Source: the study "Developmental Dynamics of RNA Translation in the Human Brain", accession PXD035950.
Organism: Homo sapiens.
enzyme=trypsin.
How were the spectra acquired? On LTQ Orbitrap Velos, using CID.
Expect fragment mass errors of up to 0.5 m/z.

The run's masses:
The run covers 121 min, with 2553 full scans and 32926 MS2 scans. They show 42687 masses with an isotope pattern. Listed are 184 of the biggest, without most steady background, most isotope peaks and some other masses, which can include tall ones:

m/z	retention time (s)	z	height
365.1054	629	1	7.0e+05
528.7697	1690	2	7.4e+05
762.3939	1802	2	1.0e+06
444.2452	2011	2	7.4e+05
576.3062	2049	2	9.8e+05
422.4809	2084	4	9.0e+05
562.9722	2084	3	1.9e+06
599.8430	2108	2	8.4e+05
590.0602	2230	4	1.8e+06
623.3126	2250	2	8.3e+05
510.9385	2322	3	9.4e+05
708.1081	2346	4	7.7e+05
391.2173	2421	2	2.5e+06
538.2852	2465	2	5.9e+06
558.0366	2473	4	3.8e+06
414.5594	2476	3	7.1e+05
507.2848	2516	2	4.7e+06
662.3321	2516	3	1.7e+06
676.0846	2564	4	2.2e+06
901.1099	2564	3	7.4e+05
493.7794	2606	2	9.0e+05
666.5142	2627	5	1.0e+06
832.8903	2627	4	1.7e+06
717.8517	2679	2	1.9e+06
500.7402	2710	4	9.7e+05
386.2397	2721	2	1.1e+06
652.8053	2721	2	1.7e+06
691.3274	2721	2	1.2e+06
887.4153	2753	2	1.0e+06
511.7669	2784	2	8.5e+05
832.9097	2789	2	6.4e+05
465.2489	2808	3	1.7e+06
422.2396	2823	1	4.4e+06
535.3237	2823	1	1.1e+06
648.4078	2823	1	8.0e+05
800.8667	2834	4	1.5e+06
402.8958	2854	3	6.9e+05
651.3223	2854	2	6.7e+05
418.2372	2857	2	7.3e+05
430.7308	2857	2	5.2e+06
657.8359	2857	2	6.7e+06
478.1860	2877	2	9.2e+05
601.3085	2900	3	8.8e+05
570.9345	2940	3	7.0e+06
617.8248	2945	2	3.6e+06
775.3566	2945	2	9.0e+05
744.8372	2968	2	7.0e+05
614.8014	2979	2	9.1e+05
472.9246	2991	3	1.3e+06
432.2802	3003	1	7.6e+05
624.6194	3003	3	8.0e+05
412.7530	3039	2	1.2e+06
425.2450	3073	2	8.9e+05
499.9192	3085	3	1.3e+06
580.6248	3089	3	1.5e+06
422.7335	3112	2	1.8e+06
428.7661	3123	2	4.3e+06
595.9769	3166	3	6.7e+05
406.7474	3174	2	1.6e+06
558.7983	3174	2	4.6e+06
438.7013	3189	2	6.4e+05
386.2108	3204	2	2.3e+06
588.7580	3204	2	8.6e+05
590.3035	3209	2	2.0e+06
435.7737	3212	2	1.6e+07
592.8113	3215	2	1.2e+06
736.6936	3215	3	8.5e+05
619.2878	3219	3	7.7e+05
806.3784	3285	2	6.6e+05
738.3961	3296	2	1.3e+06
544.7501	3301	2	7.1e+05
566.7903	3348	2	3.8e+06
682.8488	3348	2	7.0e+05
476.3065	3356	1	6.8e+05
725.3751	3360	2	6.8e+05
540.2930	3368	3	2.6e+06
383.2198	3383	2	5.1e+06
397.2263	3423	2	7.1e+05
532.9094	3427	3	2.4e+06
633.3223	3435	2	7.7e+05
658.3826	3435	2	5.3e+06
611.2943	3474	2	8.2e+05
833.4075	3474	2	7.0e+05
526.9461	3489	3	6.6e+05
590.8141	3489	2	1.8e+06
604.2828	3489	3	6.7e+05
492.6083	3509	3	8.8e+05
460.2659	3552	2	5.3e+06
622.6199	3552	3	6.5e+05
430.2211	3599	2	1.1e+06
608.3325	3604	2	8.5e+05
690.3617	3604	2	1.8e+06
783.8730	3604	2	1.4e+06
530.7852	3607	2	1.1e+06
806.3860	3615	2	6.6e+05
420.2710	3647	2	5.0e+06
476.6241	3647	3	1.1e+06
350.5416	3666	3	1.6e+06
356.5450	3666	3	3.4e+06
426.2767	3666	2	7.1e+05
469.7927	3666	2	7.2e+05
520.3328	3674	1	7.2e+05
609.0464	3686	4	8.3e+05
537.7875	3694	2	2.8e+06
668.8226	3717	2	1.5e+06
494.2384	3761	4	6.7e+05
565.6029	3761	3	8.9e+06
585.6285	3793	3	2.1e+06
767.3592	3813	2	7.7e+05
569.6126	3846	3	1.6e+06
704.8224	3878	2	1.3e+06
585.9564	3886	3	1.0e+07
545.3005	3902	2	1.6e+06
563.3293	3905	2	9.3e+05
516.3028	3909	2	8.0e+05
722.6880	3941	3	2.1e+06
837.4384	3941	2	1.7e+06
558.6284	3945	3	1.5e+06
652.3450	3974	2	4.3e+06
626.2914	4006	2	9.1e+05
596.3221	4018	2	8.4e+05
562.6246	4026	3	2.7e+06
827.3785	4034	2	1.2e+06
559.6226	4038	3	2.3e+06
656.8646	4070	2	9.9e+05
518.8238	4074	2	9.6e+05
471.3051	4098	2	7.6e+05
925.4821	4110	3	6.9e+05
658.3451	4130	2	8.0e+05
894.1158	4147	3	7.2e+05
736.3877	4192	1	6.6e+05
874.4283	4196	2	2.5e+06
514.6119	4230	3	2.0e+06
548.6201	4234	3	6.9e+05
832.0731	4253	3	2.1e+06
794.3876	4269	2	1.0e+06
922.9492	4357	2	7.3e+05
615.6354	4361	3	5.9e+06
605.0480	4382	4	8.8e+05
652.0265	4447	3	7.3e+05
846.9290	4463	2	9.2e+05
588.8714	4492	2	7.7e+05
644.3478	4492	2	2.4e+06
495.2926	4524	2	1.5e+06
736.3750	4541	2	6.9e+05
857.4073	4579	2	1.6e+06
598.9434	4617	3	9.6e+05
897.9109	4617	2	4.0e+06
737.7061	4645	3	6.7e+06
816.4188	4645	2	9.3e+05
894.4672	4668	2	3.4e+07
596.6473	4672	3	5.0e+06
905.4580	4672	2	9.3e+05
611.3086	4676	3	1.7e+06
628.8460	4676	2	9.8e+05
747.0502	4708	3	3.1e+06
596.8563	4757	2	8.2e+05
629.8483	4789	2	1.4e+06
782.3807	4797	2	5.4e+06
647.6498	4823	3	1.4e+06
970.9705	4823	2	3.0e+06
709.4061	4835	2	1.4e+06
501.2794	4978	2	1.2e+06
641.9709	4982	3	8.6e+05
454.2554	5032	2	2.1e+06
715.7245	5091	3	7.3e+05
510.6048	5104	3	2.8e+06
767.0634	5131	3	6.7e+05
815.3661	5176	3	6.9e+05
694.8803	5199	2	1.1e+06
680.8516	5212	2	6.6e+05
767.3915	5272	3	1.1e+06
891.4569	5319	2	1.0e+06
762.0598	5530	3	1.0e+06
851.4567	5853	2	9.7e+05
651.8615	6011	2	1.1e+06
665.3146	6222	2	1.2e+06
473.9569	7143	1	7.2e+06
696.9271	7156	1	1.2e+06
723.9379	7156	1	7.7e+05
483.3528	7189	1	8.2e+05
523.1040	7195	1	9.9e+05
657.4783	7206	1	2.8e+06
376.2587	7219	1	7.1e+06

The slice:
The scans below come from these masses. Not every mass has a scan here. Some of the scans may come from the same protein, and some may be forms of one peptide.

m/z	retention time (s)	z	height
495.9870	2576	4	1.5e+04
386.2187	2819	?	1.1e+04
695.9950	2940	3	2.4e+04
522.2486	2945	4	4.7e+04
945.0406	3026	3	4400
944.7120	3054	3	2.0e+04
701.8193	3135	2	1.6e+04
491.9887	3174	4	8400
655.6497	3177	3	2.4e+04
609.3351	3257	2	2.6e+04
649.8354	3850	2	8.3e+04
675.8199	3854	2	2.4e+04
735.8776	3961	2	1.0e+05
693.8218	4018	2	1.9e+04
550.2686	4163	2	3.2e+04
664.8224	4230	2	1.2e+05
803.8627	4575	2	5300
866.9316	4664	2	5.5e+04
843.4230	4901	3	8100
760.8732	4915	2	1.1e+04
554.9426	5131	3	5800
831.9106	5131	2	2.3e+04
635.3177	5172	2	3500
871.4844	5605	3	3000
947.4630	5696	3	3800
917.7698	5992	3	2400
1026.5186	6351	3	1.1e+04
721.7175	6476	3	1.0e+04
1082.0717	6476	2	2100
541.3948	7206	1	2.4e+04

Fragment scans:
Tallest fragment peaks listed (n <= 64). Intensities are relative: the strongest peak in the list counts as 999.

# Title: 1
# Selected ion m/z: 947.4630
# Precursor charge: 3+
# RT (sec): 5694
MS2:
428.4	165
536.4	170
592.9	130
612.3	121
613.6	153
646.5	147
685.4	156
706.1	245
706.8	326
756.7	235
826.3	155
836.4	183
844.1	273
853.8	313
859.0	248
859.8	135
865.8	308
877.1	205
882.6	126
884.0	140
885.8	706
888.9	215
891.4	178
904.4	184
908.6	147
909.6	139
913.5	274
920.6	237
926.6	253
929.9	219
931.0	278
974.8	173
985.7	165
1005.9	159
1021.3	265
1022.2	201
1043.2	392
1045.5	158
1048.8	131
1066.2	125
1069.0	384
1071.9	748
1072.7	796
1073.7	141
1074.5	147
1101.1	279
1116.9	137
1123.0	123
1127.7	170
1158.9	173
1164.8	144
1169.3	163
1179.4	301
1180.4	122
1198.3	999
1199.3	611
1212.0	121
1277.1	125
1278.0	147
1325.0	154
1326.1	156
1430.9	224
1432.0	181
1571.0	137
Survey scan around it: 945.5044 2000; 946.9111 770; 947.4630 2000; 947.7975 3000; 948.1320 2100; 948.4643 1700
Explained peaks:
  428.4 b5-H2O
  536.4 y9 2+
  646.5 y5
  706.1 y12 2+
  756.7 y13 2+
  885.8 b19 2+
  913.5 y16 2+
  974.8 y8
  985.7 y18 2+
  1021.3 y19 2+
  1048.8 b22 2+
  1071.9 y9
  1198.3 y23 2+
  1277.1 b26 2+
  1325.0 b27-H2O 2+
  1430.9 b16
  1432.0 b16 isotope
Putative IDs:
1. ASSTVPVSAAGSANETPEIPDNVGDWLR (90%)
From: Mitochondrial import receptor subunit TOM6 homolog (TOMM6, Q96B49)

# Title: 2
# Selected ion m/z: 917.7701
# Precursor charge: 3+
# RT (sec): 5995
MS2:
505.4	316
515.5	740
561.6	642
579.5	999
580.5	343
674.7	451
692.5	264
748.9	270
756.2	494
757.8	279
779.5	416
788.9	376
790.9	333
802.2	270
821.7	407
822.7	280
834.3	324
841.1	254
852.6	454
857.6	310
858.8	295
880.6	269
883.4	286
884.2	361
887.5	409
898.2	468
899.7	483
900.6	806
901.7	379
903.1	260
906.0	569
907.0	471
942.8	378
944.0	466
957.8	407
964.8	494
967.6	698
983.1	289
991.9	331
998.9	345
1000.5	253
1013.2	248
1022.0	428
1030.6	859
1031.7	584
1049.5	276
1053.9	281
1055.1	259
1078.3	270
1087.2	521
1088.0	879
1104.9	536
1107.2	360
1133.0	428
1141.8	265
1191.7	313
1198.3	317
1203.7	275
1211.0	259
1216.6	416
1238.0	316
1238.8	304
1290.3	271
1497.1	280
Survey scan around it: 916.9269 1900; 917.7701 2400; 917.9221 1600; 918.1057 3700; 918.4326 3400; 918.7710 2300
Explained peaks: none made
Putative IDs: unassigned

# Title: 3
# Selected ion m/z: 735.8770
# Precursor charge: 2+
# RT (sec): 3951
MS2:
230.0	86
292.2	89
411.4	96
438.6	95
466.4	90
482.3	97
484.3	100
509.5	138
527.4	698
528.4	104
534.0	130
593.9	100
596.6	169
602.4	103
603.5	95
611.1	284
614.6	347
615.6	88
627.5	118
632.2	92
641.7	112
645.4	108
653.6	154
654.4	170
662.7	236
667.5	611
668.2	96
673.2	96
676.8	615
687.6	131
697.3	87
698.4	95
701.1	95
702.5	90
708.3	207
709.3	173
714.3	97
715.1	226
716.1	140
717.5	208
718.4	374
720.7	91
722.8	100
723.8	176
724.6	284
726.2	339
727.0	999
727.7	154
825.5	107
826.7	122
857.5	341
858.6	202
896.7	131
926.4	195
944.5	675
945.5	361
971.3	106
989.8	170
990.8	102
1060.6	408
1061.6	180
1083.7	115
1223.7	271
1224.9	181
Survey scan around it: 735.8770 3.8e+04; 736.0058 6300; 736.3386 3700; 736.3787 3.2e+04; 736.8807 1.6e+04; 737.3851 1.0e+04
Explained peaks:
  411.4 y4
  482.3 y5
  509.5 b5-H2O
  527.4 b5
  528.4 b5 isotope
  614.6 b6
  615.6 b6 isotope
  645.4 y6
  727.0 precursor-H2O 2+
  857.5 y8
  858.6 y8 isotope
  926.4 y9-H2O
  944.5 y9
  945.5 y9 isotope
  1060.6 b10
  1061.6 b10 isotope
  1223.7 b11
Putative IDs:
1. AKLTISPDYAYGAT (99%)
From: Peptidyl-prolyl cis-trans isomerase FKBP1A (FKBP1A, P62942) (or a close relative)

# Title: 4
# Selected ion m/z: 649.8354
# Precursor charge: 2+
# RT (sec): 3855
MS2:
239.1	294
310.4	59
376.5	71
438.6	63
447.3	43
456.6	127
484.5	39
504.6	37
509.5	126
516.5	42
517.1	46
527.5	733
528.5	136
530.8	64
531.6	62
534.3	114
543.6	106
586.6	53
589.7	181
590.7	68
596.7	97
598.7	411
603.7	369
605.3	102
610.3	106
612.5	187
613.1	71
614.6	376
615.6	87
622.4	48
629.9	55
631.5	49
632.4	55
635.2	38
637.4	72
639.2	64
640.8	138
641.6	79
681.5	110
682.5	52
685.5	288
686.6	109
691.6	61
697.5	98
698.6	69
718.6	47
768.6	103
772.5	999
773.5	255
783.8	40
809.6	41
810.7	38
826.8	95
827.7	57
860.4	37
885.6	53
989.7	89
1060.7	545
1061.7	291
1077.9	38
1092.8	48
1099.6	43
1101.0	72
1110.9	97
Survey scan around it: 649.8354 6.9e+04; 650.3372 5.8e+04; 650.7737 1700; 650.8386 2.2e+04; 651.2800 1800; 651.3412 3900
Compared with scan 3, this peptide measures about 172.08 Da lighter. Shared peaks include scan 3's b5, b6 and b10. Moved by the same mass: that scan's y4 to 239.1 (y2 here), y5 to 310.4 (y3 here), y8 to 685.5 (y6 here), y9 to 772.5 (y7 here).
Explained peaks:
  239.1 y2
  310.4 y3
  509.5 b5-H2O
  527.5 b5
  528.5 b5 isotope
  586.6 a6
  612.5 b11 2+
  614.6 b6
  615.6 b6 isotope
  685.5 y6
  686.6 y6 isotope
  772.5 y7
  773.5 y7 isotope
  809.6 b8-NH3
  885.6 y8
  989.7 b9
  1060.7 b10
  1061.7 b10 isotope
  1099.6 y10
Putative IDs:
1. AKLTISPDYAYG (99%)
From: Peptidyl-prolyl cis-trans isomerase FKBP1A (FKBP1A, P62942) (or a close relative)

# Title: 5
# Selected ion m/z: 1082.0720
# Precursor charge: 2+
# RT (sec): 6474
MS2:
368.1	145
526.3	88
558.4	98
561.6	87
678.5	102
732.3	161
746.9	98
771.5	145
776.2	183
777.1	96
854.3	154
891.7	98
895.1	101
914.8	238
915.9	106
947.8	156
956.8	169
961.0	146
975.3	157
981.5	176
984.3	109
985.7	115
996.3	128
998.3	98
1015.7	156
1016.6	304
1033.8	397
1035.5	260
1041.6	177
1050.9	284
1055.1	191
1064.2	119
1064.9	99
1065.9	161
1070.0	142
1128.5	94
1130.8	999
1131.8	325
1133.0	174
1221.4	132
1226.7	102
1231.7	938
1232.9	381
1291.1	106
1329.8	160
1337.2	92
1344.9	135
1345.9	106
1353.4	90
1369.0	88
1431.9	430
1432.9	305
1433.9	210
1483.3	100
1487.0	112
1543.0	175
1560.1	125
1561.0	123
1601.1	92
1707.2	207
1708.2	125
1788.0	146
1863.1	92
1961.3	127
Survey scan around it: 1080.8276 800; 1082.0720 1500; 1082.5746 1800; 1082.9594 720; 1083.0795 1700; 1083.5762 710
Explained peaks:
  678.5 y6
  732.3 b8
  854.3 y15 2+
  914.8 b10-H2O
  915.9 b10-H2O isotope
  961.0 y18 2+
  996.3 y19 2+
  1015.7 b11-H2O or y9-H2O
  1016.6 b11-NH3 or y9-NH3
  1033.8 y9 or b11
  1130.8 y10
  1131.8 y10 isotope
  1226.7 b13-NH3
  1231.7 y11
  1344.9 y12
  1345.9 y12 isotope
  1431.9 y13
  1432.9 y13 isotope
  1543.0 y14-NH3
  1560.1 y14
  1561.0 y14 isotope
  1601.1 b16
  1707.2 y15
  1708.2 y15 isotope
  1863.1 y17
Putative IDs:
1. ATAGGVFQSITPIEIDM[+15.9949]IVGK (85%)
2. ATAGGVFQSITP[+15.9949]IEIDMIVGK (10%)
Same sequence; the site is what is uncertain.
From: Profilin-2 (PFN2, P35080)

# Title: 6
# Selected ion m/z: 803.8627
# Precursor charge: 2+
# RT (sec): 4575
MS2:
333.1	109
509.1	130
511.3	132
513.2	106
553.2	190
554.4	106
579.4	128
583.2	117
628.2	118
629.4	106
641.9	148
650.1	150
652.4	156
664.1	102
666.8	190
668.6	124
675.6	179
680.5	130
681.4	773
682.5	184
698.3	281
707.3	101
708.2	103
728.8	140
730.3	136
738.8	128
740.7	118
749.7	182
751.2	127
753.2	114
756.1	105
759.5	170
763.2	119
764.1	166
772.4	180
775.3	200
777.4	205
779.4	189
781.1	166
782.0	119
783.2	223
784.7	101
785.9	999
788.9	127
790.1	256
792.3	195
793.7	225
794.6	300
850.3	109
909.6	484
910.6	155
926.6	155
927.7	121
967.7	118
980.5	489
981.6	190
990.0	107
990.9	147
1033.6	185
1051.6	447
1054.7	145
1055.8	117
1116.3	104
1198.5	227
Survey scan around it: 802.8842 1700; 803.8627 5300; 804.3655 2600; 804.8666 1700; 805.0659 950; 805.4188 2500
Explained peaks:
  553.2 y4
  681.4 y6
  682.5 y6 isotope
  698.3 b7
  779.4 b8-H2O
  794.6 precursor-H2O 2+
  909.6 y8
  910.6 y8 isotope
  926.6 b9
  980.5 y9
  981.6 y9 isotope
  1051.6 y10
  1198.5 y11
Putative IDs:
1. YGGMFAAVEGAYENK (90%)
From: Isoform LCRMP-1 of Dihydropyrimidinase-related protein 1 (CRMP1, Q14194-2)

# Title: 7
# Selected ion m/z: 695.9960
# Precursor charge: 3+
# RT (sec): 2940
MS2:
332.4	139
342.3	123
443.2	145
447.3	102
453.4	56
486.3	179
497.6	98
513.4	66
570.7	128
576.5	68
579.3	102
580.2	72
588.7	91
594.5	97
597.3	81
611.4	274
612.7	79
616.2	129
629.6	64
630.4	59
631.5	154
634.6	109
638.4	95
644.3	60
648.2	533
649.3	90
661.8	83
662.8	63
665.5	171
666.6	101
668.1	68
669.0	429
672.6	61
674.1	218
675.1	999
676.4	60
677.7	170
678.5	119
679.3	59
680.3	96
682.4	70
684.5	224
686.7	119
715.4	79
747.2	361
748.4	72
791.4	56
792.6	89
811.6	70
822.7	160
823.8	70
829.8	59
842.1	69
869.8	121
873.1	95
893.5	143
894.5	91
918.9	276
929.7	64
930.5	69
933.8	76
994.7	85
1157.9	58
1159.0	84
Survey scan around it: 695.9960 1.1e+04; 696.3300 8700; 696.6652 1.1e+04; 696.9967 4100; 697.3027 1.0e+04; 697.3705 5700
Explained peaks:
  332.4 y3
  342.3 b3
  443.2 b4
  447.3 y4
  576.5 y5
  579.3 y10 2+
  594.5 b5
  597.3 b10 2+
  648.2 y11 2+
  676.4 b6-NH3
  747.2 y13 2+
  792.6 b7
  811.6 b14-H2O 2+
  822.7 y14 2+
  873.1 y15 2+
  893.5 y8
  894.5 y8 isotope
  929.7 b8
  994.7 y9
Putative IDs:
1. RGQTC[+47.9847]VVHYTGM[+15.9949]LEDGKK (90%)
From: Peptidyl-prolyl cis-trans isomerase FKBP1A (FKBP1A, P62942)

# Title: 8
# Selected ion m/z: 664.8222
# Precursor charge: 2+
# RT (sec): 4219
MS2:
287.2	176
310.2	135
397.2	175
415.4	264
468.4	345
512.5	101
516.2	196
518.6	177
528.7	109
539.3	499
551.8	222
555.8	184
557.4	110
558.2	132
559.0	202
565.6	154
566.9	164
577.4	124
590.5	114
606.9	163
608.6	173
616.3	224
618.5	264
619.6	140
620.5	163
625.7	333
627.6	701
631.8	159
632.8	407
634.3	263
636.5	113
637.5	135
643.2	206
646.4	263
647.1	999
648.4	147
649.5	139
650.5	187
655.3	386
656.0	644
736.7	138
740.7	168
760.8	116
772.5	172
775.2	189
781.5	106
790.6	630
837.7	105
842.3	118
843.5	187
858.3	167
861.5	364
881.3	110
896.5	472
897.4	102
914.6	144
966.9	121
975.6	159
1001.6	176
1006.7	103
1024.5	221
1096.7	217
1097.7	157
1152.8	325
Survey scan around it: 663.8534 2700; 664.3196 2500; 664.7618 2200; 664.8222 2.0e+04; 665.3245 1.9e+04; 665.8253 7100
Explained peaks:
  415.4 b4
  468.4 y5
  512.5 b5
  539.3 y6
  627.6 b6
  656.0 precursor-H2O 2+
  772.5 b7-H2O
  790.6 b7
  843.5 b8-H2O
  861.5 b8
  914.6 y9
  1001.6 y10
  1006.7 b9-H2O
  1024.5 b9
  1152.8 b11
Putative IDs:
1. LTISPDYAYGATG (99%)
From: Peptidyl-prolyl cis-trans isomerase FKBP1A (FKBP1A, P62942) (or a close relative)

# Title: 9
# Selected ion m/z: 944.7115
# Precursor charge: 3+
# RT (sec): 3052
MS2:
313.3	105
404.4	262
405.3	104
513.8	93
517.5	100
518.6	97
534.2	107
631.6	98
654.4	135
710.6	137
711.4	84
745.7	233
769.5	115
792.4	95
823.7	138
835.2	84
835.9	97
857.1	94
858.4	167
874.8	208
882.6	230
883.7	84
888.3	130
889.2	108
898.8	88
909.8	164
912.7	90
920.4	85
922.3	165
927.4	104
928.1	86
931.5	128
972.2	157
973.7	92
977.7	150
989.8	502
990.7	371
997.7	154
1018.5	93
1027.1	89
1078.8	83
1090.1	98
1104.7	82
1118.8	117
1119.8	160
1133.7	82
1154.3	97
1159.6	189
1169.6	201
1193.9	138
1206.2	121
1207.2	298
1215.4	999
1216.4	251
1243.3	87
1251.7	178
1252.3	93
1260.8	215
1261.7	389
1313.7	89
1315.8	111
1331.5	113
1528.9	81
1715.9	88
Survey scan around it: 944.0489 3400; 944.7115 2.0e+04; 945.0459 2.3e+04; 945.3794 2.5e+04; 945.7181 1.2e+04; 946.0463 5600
Explained peaks:
  313.3 b4
  404.4 y3
  517.5 y4
  631.6 y5
  654.4 b7
  710.6 y12 2+
  745.7 y6
  769.5 b8
  823.7 y14-H2O 2+
  874.8 y7
  882.6 b9
  883.7 b9 isotope
  989.8 y8
  990.7 y8 isotope
  997.7 b10
  1090.1 y19 2+
  1118.8 y9
  1169.6 b12
  1206.2 b23-H2O 2+
  1215.4 b23 2+
  1260.8 y22 2+
  1528.9 b15
Putative IDs:
1. VAAAPDEDLDGDDEDDAEDENNIDNR (99%)
From: EKC/KEOPS complex subunit GON7 (GON7, Q9BXV9)

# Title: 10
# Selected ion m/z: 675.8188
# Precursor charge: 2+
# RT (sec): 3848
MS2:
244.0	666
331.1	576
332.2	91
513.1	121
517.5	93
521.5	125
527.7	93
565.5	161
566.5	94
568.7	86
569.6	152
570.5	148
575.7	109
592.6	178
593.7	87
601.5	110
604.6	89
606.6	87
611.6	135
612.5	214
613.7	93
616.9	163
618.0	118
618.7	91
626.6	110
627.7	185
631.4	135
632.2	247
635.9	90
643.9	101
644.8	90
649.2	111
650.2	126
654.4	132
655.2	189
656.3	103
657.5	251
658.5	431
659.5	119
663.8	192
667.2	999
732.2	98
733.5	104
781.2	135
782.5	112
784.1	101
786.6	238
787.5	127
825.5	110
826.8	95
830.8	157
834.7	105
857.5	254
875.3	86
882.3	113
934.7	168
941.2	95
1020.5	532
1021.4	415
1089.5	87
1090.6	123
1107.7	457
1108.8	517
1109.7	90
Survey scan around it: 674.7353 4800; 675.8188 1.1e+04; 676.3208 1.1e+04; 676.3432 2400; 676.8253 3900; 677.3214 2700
Explained peaks:
  244.0 y2
  331.1 y3
  565.5 y5
  657.5 b7
  667.2 precursor-H2O 2+
  786.6 b8
  787.5 b8 isotope
  857.5 b9
  1020.5 b10
  1021.4 b10 isotope
  1089.5 b11-H2O
  1107.7 b11
Putative IDs:
1. LAGAWASEAYSPQ (98%)
From: Cytochrome c oxidase subunit 7A2-like, mitochondrial (COX7A2L, O14548)

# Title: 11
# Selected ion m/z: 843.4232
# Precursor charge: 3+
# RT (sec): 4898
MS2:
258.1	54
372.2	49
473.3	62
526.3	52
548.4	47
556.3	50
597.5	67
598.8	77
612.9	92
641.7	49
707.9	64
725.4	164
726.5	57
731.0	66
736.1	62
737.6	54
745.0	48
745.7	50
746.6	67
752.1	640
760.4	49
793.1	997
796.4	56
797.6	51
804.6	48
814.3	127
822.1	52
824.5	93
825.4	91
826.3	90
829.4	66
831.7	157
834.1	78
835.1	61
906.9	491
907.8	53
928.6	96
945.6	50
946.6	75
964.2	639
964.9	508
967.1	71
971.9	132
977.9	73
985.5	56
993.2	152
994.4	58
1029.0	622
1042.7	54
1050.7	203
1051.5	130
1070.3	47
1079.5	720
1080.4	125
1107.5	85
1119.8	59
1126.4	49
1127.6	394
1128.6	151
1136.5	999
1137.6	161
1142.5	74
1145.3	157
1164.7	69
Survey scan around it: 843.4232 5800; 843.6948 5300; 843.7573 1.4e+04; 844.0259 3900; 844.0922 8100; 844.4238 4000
Explained peaks:
  258.1 b2
  372.2 b3
  556.3 y11 2+
  612.9 y12 2+
  745.0 b13 2+
  906.9 y17 2+
  945.6 b8
  964.2 y18 2+
  1029.0 y19 2+
  1079.5 y20 2+
  1136.5 y21 2+
Putative IDs:
1. AWNTEDDLPVYLARPGSAAQTPR (90%)
From: Isoform LCRMP-1 of Dihydropyrimidinase-related protein 1 (CRMP1, Q14194-2)

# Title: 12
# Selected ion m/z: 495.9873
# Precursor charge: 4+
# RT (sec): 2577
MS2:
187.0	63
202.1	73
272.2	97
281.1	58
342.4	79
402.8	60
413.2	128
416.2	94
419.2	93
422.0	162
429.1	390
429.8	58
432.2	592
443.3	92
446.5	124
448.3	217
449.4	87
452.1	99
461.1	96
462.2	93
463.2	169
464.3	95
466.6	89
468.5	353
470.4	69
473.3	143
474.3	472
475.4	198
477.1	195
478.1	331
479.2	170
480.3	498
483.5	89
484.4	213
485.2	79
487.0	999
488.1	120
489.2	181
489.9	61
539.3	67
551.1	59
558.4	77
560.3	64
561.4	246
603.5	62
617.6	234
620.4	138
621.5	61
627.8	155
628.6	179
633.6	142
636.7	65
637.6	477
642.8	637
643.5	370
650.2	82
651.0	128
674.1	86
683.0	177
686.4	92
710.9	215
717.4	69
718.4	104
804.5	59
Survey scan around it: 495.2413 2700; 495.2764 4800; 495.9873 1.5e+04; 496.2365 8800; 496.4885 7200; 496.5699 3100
Explained peaks:
  342.4 b3
  443.3 b4
  448.3 y4
  449.4 y4 isotope
  474.3 b12 3+
  477.1 b8 2+
  558.4 b9 2+
  561.4 y5
  628.6 b11-H2O 2+
  633.6 y11 2+
  637.6 b11 2+
  683.0 y12 2+
  710.9 b12 2+
Putative IDs:
1. RGQTC[+71.0371]VVHYTGM[+15.9949]LEDGK (99%)
From: Peptidyl-prolyl cis-trans isomerase FKBP1A (FKBP1A, P62942)

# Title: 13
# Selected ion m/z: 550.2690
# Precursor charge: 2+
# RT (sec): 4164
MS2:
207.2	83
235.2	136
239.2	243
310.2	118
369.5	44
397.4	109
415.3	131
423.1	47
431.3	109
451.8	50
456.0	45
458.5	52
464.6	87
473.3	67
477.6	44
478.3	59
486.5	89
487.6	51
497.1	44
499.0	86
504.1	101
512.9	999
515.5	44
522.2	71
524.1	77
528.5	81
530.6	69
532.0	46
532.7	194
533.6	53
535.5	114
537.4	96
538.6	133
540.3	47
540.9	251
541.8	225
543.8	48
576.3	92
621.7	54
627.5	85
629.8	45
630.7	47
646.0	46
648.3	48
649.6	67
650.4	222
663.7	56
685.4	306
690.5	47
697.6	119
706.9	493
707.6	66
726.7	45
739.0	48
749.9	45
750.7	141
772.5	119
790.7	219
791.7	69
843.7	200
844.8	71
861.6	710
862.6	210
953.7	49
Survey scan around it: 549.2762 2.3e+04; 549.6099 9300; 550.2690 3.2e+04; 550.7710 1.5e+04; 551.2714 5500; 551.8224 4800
Against scan 4, the neutral mass is about 199.13 Da lighter. Recurring here: scan 4's y2, y3 and y6. Shifted by that mass: that scan's b6 to 415.3 (b4 here), b10 to 861.6 (b8 here).
Explained peaks:
  239.2 y2
  310.2 y3
  397.4 b4-H2O
  415.3 b4
  473.3 y4
  627.5 b6
  685.4 y6
  772.5 y7 or b7-H2O
  861.6 b8
  862.6 b8 isotope
Putative IDs:
1. LTISPDYAYG (99%)
From: Peptidyl-prolyl cis-trans isomerase FKBP1A (FKBP1A, P62942) (or a close relative)

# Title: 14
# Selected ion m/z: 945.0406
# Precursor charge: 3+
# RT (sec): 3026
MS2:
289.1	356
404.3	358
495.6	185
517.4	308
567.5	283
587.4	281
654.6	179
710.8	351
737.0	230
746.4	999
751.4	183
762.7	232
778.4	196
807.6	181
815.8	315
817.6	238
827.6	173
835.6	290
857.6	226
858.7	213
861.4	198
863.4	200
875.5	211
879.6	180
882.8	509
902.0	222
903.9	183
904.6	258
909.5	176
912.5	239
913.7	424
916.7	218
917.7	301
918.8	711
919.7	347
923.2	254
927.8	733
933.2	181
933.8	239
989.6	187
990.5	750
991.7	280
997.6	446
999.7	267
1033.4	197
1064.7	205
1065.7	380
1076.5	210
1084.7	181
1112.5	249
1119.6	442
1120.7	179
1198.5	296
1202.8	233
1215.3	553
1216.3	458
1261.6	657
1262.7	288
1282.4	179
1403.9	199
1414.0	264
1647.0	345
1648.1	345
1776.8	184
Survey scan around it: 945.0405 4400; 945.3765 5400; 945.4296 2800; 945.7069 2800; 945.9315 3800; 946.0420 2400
Relative to scan 9, the neutral mass is about 0.99 Da heavier. Shared peaks include scan 9's b10, b23 2+, y3 and y4.
Explained peaks:
  289.1 y2
  404.3 y3
  517.4 y4
  746.4 y6
  751.4 b8-H2O
  875.5 y7
  913.7 b18-H2O 2+
  918.8 y16 2+
  990.5 y8
  991.7 y8 isotope
  997.6 b10
  1119.6 y9
  1120.7 y9 isotope
  1215.3 b23 2+
Putative IDs:
1. VAAAPDEDLDGDDEDDAEDEN[+0.9840]NIDNR (60%)
2. VAAAPDEDLDGDDEDDAEDENN[+0.9840]IDNR (30%)
Same sequence; the site is what is uncertain.
From: EKC/KEOPS complex subunit GON7 (GON7, Q9BXV9)

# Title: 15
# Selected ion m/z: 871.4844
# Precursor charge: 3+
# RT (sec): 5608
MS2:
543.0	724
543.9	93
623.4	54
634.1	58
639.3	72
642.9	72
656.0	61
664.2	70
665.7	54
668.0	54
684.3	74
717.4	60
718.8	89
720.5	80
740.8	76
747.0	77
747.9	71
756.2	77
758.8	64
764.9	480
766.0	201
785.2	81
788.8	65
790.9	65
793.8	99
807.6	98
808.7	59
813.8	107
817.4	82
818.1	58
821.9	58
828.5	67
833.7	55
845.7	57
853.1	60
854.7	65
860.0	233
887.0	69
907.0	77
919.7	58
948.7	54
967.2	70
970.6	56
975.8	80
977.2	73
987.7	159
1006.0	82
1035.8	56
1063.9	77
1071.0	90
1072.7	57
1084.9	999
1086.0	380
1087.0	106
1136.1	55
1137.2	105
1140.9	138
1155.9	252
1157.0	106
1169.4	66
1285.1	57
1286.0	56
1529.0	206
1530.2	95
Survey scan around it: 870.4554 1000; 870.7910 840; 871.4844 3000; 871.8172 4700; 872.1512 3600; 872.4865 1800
Explained peaks:
  543.0 y10 2+
  642.9 y12 2+
  717.4 b7
  720.5 b14-H2O 2+
  764.9 y22 3+ or b15 2+
  793.8 y23 3+
  813.8 b16 2+
  845.7 b8
  948.7 y18 2+
  987.7 y9
  1084.9 y10
  1086.0 y10 isotope
  1140.9 b11
  1155.9 y11
  1157.0 y11 isotope
  1529.0 b15
  1530.2 b15 isotope
Putative IDs:
1. AYSPQGLKPVVSTEAPPIIFATPTK (90%)
From: Cytochrome c oxidase subunit 7A2-like, mitochondrial (COX7A2L, O14548)

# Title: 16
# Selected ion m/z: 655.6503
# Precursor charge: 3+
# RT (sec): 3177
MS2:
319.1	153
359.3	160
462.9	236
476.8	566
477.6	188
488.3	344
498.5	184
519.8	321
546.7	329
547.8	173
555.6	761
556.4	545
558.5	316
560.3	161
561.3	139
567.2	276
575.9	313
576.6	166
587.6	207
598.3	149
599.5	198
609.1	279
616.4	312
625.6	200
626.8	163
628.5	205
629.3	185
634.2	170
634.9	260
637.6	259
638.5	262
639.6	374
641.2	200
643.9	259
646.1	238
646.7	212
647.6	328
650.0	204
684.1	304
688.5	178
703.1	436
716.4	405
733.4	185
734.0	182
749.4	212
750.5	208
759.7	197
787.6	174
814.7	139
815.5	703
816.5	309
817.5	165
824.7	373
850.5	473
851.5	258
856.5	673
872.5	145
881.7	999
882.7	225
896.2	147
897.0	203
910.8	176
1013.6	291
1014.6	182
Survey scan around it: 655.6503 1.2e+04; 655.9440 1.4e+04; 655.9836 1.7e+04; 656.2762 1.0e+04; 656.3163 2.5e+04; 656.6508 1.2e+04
Against scan 12, this peptide measures about 15.99 Da lighter. Recurring here: scan 12's b8 2+, b9 2+ and b11 2+. Shifted by that mass, divided by the ion's charge: that scan's b12 2+ to 703.1, y11 2+ to 625.6.
Explained peaks:
  319.1 y3
  476.8 b8 2+
  558.5 b9 2+
  575.9 y10 2+
  609.1 b10 2+
  625.6 y11 2+
  637.6 b11 2+
  650.0 precursor-H2O 3+
  703.1 b12 2+
  716.4 b6
  749.4 y7
  759.7 b13 2+
  815.5 b7
  816.5 b7 isotope
  850.5 y8
  851.5 y8 isotope
  881.7 b15 2+
  1013.6 y9
  1014.6 y9 isotope
Putative IDs:
1. RGQTC[+71.0371]VVHYTGMLEDGK (99%)
From: Peptidyl-prolyl cis-trans isomerase FKBP1A (FKBP1A, P62942)

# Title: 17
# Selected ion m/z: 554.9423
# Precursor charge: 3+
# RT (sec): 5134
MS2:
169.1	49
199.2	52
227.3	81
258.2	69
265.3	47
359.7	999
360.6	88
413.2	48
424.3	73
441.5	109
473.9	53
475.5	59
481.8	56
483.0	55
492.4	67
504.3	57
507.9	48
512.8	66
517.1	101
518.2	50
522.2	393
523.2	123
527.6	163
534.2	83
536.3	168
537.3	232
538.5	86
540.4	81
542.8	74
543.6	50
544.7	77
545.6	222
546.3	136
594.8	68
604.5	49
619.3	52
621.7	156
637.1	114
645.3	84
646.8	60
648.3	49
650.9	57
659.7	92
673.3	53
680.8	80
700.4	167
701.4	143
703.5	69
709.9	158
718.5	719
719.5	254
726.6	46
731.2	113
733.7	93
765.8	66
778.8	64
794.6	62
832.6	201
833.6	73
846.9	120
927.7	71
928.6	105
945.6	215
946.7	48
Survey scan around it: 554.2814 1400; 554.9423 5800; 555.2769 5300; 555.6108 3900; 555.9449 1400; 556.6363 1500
Relative to scan 11, this peptide measures about 865.44 Da lighter. Recurring here: that scan's b2 and b8. Moved by the same mass, divided by the ion's charge: that scan's y20 2+ to 646.8 (y11 2+ here).
Explained peaks:
  258.2 b2
  522.2 b9 2+
  604.5 y5-NH3
  621.7 y5
  646.8 y11 2+
  718.5 y6
  719.5 y6 isotope
  832.6 b7
  833.6 b7 isotope
  945.6 b8
Putative IDs:
1. AWNTEDDLPVYLAR (99%)
From: Isoform LCRMP-1 of Dihydropyrimidinase-related protein 1 (CRMP1, Q14194-2)

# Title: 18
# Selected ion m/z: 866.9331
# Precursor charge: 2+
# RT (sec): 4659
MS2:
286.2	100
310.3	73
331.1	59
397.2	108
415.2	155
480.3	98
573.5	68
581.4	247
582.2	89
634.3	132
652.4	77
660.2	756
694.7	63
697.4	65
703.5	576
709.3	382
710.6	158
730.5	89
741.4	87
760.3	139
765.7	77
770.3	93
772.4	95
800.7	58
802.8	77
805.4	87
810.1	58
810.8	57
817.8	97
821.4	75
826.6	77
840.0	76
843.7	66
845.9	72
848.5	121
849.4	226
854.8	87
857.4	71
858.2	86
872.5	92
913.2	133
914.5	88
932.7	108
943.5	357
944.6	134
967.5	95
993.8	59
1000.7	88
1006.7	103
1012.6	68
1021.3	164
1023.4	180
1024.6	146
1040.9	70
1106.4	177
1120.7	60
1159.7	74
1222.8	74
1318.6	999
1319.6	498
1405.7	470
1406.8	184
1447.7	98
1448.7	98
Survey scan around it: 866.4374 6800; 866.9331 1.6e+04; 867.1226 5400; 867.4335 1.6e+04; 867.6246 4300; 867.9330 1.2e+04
Against scan 8, the neutral mass is about 404.22 Da heavier. The peaks in common include that scan's b4. Shifted by that mass: scan 8's y5 to 872.5 (y9 here), y6 to 943.5 (y10 here), y9 to 1318.6 (y13 here), y10 to 1405.7 (y14 here).
Explained peaks:
  286.2 y3
  310.3 b3-H2O
  397.2 b4-H2O
  415.2 b4
  480.3 y5
  581.4 y6
  634.3 y7-H2O
  652.4 y7
  660.2 y13 2+
  703.5 y14 2+
  709.3 y8
  772.4 b7-H2O
  858.2 precursor-H2O 2+
  872.5 y9
  943.5 y10
  944.6 y10 isotope
  1106.4 y11
  1318.6 y13
  1319.6 y13 isotope
  1405.7 y14
  1406.8 y14 isotope
  1447.7 b14
  1448.7 b14 isotope
Putative IDs:
1. LTISPDYAYGATGHPGI (99%)
From: Peptidyl-prolyl cis-trans isomerase FKBP1A (FKBP1A, P62942) (or a close relative)

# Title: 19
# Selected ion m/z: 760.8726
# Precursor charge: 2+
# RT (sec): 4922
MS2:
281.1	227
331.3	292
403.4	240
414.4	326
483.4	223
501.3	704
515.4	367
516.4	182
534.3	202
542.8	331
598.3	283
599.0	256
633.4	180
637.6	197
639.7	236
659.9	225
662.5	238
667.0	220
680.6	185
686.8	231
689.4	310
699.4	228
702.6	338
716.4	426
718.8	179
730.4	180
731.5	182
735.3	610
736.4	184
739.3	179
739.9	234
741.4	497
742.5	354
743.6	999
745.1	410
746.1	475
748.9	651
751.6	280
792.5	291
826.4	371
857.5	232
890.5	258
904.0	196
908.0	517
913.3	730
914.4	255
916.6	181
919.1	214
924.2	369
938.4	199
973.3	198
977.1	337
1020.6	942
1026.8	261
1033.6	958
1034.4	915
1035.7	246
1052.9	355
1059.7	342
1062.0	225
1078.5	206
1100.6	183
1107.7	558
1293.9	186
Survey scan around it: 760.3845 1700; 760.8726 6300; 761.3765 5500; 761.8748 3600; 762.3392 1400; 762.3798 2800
Explained peaks: none made
Putative IDs: unknown

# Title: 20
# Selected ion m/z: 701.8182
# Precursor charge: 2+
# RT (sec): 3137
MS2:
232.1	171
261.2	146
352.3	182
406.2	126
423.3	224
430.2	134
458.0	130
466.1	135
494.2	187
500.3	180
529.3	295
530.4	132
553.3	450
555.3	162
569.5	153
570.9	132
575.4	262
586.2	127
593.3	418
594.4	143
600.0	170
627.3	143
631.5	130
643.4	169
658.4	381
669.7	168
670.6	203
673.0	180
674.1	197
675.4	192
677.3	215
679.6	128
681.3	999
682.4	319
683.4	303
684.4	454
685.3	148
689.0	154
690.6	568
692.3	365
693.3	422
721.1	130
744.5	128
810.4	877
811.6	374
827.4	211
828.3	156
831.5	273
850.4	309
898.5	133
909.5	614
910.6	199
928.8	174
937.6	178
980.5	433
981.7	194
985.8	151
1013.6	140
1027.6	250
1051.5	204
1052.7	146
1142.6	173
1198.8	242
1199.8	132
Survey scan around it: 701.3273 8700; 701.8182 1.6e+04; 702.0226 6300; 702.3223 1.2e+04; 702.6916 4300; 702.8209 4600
Relative to scan 6, the neutral mass is about 204.09 Da lighter. Recurring here: that scan's y4, y6, y8, y9 and y10. Shifted by that mass: scan 6's b7 to 494.2 (b5 here).
Explained peaks:
  261.2 y2
  352.3 b3
  423.3 b4
  494.2 b5
  553.3 y4
  575.4 b6-H2O
  593.3 b6
  594.4 b6 isotope
  600.0 y11 2+
  681.3 y6
  682.4 y6 isotope
  810.4 y7
  850.4 b9
  909.5 y8
  910.6 y8 isotope
  980.5 y9
  981.7 y9 isotope
  1013.6 b10
  1051.5 y10
  1052.7 y10 isotope
  1142.6 b11
Putative IDs:
1. GM[+15.9949]FAAVEGAYENK (99%)
From: Isoform LCRMP-1 of Dihydropyrimidinase-related protein 1 (CRMP1, Q14194-2)

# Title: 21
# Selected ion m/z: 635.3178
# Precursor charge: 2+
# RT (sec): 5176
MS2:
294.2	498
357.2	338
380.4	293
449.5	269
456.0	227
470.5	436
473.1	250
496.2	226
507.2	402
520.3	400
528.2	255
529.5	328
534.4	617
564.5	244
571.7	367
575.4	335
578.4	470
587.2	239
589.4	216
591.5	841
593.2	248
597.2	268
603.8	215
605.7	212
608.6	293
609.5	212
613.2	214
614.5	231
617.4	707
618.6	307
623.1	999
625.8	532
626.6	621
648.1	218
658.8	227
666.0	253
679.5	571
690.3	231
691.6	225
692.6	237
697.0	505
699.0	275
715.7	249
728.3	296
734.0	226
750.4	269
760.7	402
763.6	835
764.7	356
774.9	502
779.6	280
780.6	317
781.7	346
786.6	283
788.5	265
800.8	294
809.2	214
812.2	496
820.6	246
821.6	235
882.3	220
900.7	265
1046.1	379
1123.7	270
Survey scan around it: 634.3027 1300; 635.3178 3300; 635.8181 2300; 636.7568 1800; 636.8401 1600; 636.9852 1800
Explained peaks:
  294.2 y2
  449.5 b3
  507.2 y5
  520.3 b4
  578.4 y6
  591.5 b5
  626.6 precursor-H2O 2+
  679.5 y7
  692.6 b6
  750.4 y8
  763.6 b7
  764.7 b7 isotope
  820.6 b8
  1123.7 b11
Putative IDs:
1. YVWAATAGGVFQ (99%)
From: Profilin-2 (PFN2, P35080)

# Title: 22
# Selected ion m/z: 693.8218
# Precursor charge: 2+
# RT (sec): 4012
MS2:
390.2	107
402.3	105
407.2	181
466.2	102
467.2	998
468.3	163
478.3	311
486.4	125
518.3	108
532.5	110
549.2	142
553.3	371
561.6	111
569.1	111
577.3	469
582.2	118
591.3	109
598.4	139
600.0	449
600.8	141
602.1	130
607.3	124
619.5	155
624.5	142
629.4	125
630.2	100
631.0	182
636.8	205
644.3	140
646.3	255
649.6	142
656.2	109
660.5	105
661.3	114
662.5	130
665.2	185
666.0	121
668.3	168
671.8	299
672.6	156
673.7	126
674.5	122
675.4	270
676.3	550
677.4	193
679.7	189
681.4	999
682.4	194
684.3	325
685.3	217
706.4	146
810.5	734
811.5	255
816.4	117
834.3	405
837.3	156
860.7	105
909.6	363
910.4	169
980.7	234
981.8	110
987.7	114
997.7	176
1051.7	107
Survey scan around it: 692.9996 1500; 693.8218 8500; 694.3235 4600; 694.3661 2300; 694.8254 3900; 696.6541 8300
Compared with scan 20, this peptide measures about 15.99 Da lighter. Shared peaks include scan 20's y4, y6, y7, y8, y10 and y11 2+. Shifted by that mass: scan 20's b4 to 407.2, b5 to 478.3, b6 to 577.3, b9 to 834.3.
Explained peaks:
  390.2 y3
  407.2 b4
  478.3 b5
  553.3 y4
  577.3 b6
  600.0 y11 2+
  607.3 y5-NH3
  624.5 y5
  681.4 y6
  682.4 y6 isotope
  706.4 b7
  810.5 y7
  811.5 y7 isotope
  816.4 b9-H2O
  834.3 b9
  909.6 y8
  910.4 y8 isotope
  1051.7 y10
Putative IDs:
1. GMFAAVEGAYENK (99%)
From: Isoform LCRMP-1 of Dihydropyrimidinase-related protein 1 (CRMP1, Q14194-2)

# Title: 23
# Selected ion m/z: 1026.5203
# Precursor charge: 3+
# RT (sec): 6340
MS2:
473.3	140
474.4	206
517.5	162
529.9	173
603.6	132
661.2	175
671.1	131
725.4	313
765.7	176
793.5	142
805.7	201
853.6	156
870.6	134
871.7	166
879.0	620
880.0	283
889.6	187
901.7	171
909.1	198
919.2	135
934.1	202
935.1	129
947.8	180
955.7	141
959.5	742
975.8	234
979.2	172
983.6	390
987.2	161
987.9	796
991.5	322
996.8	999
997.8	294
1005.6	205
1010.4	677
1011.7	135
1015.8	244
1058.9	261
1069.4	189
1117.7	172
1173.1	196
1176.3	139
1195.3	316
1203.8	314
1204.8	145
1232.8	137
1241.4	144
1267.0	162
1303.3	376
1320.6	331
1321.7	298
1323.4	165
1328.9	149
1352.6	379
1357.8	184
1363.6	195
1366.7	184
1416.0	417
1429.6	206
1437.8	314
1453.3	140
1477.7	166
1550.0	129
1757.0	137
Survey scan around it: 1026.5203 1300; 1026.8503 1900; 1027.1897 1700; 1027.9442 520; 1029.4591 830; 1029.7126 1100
Explained peaks:
  529.9 b9 2+
  987.2 b18 2+
  1010.4 y18 2+
  1015.8 b19 2+
  1058.9 b9
  1437.8 b13
Putative IDs:
1. TPLYDFHLAHGGKM[+15.9949]VAFAGWSLPVQYR (90%)
From: Aminomethyltransferase, mitochondrial (AMT, P48728)

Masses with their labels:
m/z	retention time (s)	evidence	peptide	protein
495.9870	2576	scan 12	RGQTC[+71.0371]VVHYTGM[+15.9949]LEDGK	FKBP1A
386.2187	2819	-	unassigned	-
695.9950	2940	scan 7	RGQTC[+47.9847]VVHYTGM[+15.9949]LEDGKK	FKBP1A
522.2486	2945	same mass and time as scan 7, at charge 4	RGQTC[+47.9847]VVHYTGM[+15.9949]LEDGKK	FKBP1A
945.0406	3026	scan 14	VAAAPDEDLDGDDEDDAEDEN[+0.9840]NIDNR (site uncertain)	GON7
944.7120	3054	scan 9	VAAAPDEDLDGDDEDDAEDENNIDNR	GON7
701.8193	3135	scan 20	GM[+15.9949]FAAVEGAYENK	CRMP1
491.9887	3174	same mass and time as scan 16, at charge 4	RGQTC[+71.0371]VVHYTGMLEDGK	FKBP1A
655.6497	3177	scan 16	RGQTC[+71.0371]VVHYTGMLEDGK	FKBP1A
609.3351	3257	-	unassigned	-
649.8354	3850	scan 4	AKLTISPDYAYG	FKBP1A (or a close relative)
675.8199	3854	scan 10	LAGAWASEAYSPQ	COX7A2L
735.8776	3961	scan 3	AKLTISPDYAYGAT	FKBP1A (or a close relative)
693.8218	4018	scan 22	GMFAAVEGAYENK	CRMP1
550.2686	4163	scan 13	LTISPDYAYG	FKBP1A (or a close relative)
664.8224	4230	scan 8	LTISPDYAYGATG	FKBP1A (or a close relative)
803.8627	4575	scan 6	YGGMFAAVEGAYENK	CRMP1
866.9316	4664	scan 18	LTISPDYAYGATGHPGI	FKBP1A (or a close relative)
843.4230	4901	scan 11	AWNTEDDLPVYLARPGSAAQTPR	CRMP1
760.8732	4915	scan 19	unassigned	-
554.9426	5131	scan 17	AWNTEDDLPVYLAR	CRMP1
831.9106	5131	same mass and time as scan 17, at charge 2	AWNTEDDLPVYLAR	CRMP1
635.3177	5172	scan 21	YVWAATAGGVFQ	PFN2
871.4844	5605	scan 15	AYSPQGLKPVVSTEAPPIIFATPTK	COX7A2L
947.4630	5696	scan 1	ASSTVPVSAAGSANETPEIPDNVGDWLR	TOMM6
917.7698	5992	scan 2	unassigned	-
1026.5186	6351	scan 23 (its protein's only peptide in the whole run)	TPLYDFHLAHGGKM[+15.9949]VAFAGWSLPVQYR	AMT (rests on one peptide)
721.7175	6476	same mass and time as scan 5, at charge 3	ATAGGVFQSITPIEIDM[+15.9949]IVGK (site uncertain)	PFN2
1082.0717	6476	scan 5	ATAGGVFQSITPIEIDM[+15.9949]IVGK (site uncertain)	PFN2
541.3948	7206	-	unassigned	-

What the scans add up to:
- Scans 3, 4, 7, 8, 12, 13, 16 and 18: 7 peptides of Peptidyl-prolyl cis-trans isomerase FKBP1A (FKBP1A, P62942). These scans cover residues 19-36 and 73-91 of its 108 residues. 5 of the peptides could also come from a close relative.
- Scans 5 and 21: 2 peptides of Profilin-2 (PFN2, P35080). These scans cover residues 30-54 of its 140 residues.
- Scans 6, 11, 17, 20 and 22: 4 peptides of Isoform LCRMP-1 of Dihydropyrimidinase-related protein 1 (CRMP1, Q14194-2). These scans cover residues 7-29 and 32-46 of its 686 residues.
- Scans 10 and 15: 2 peptides of Cytochrome c oxidase subunit 7A2-like, mitochondrial (COX7A2L, O14548). These scans cover residues 12-44 of its 114 residues.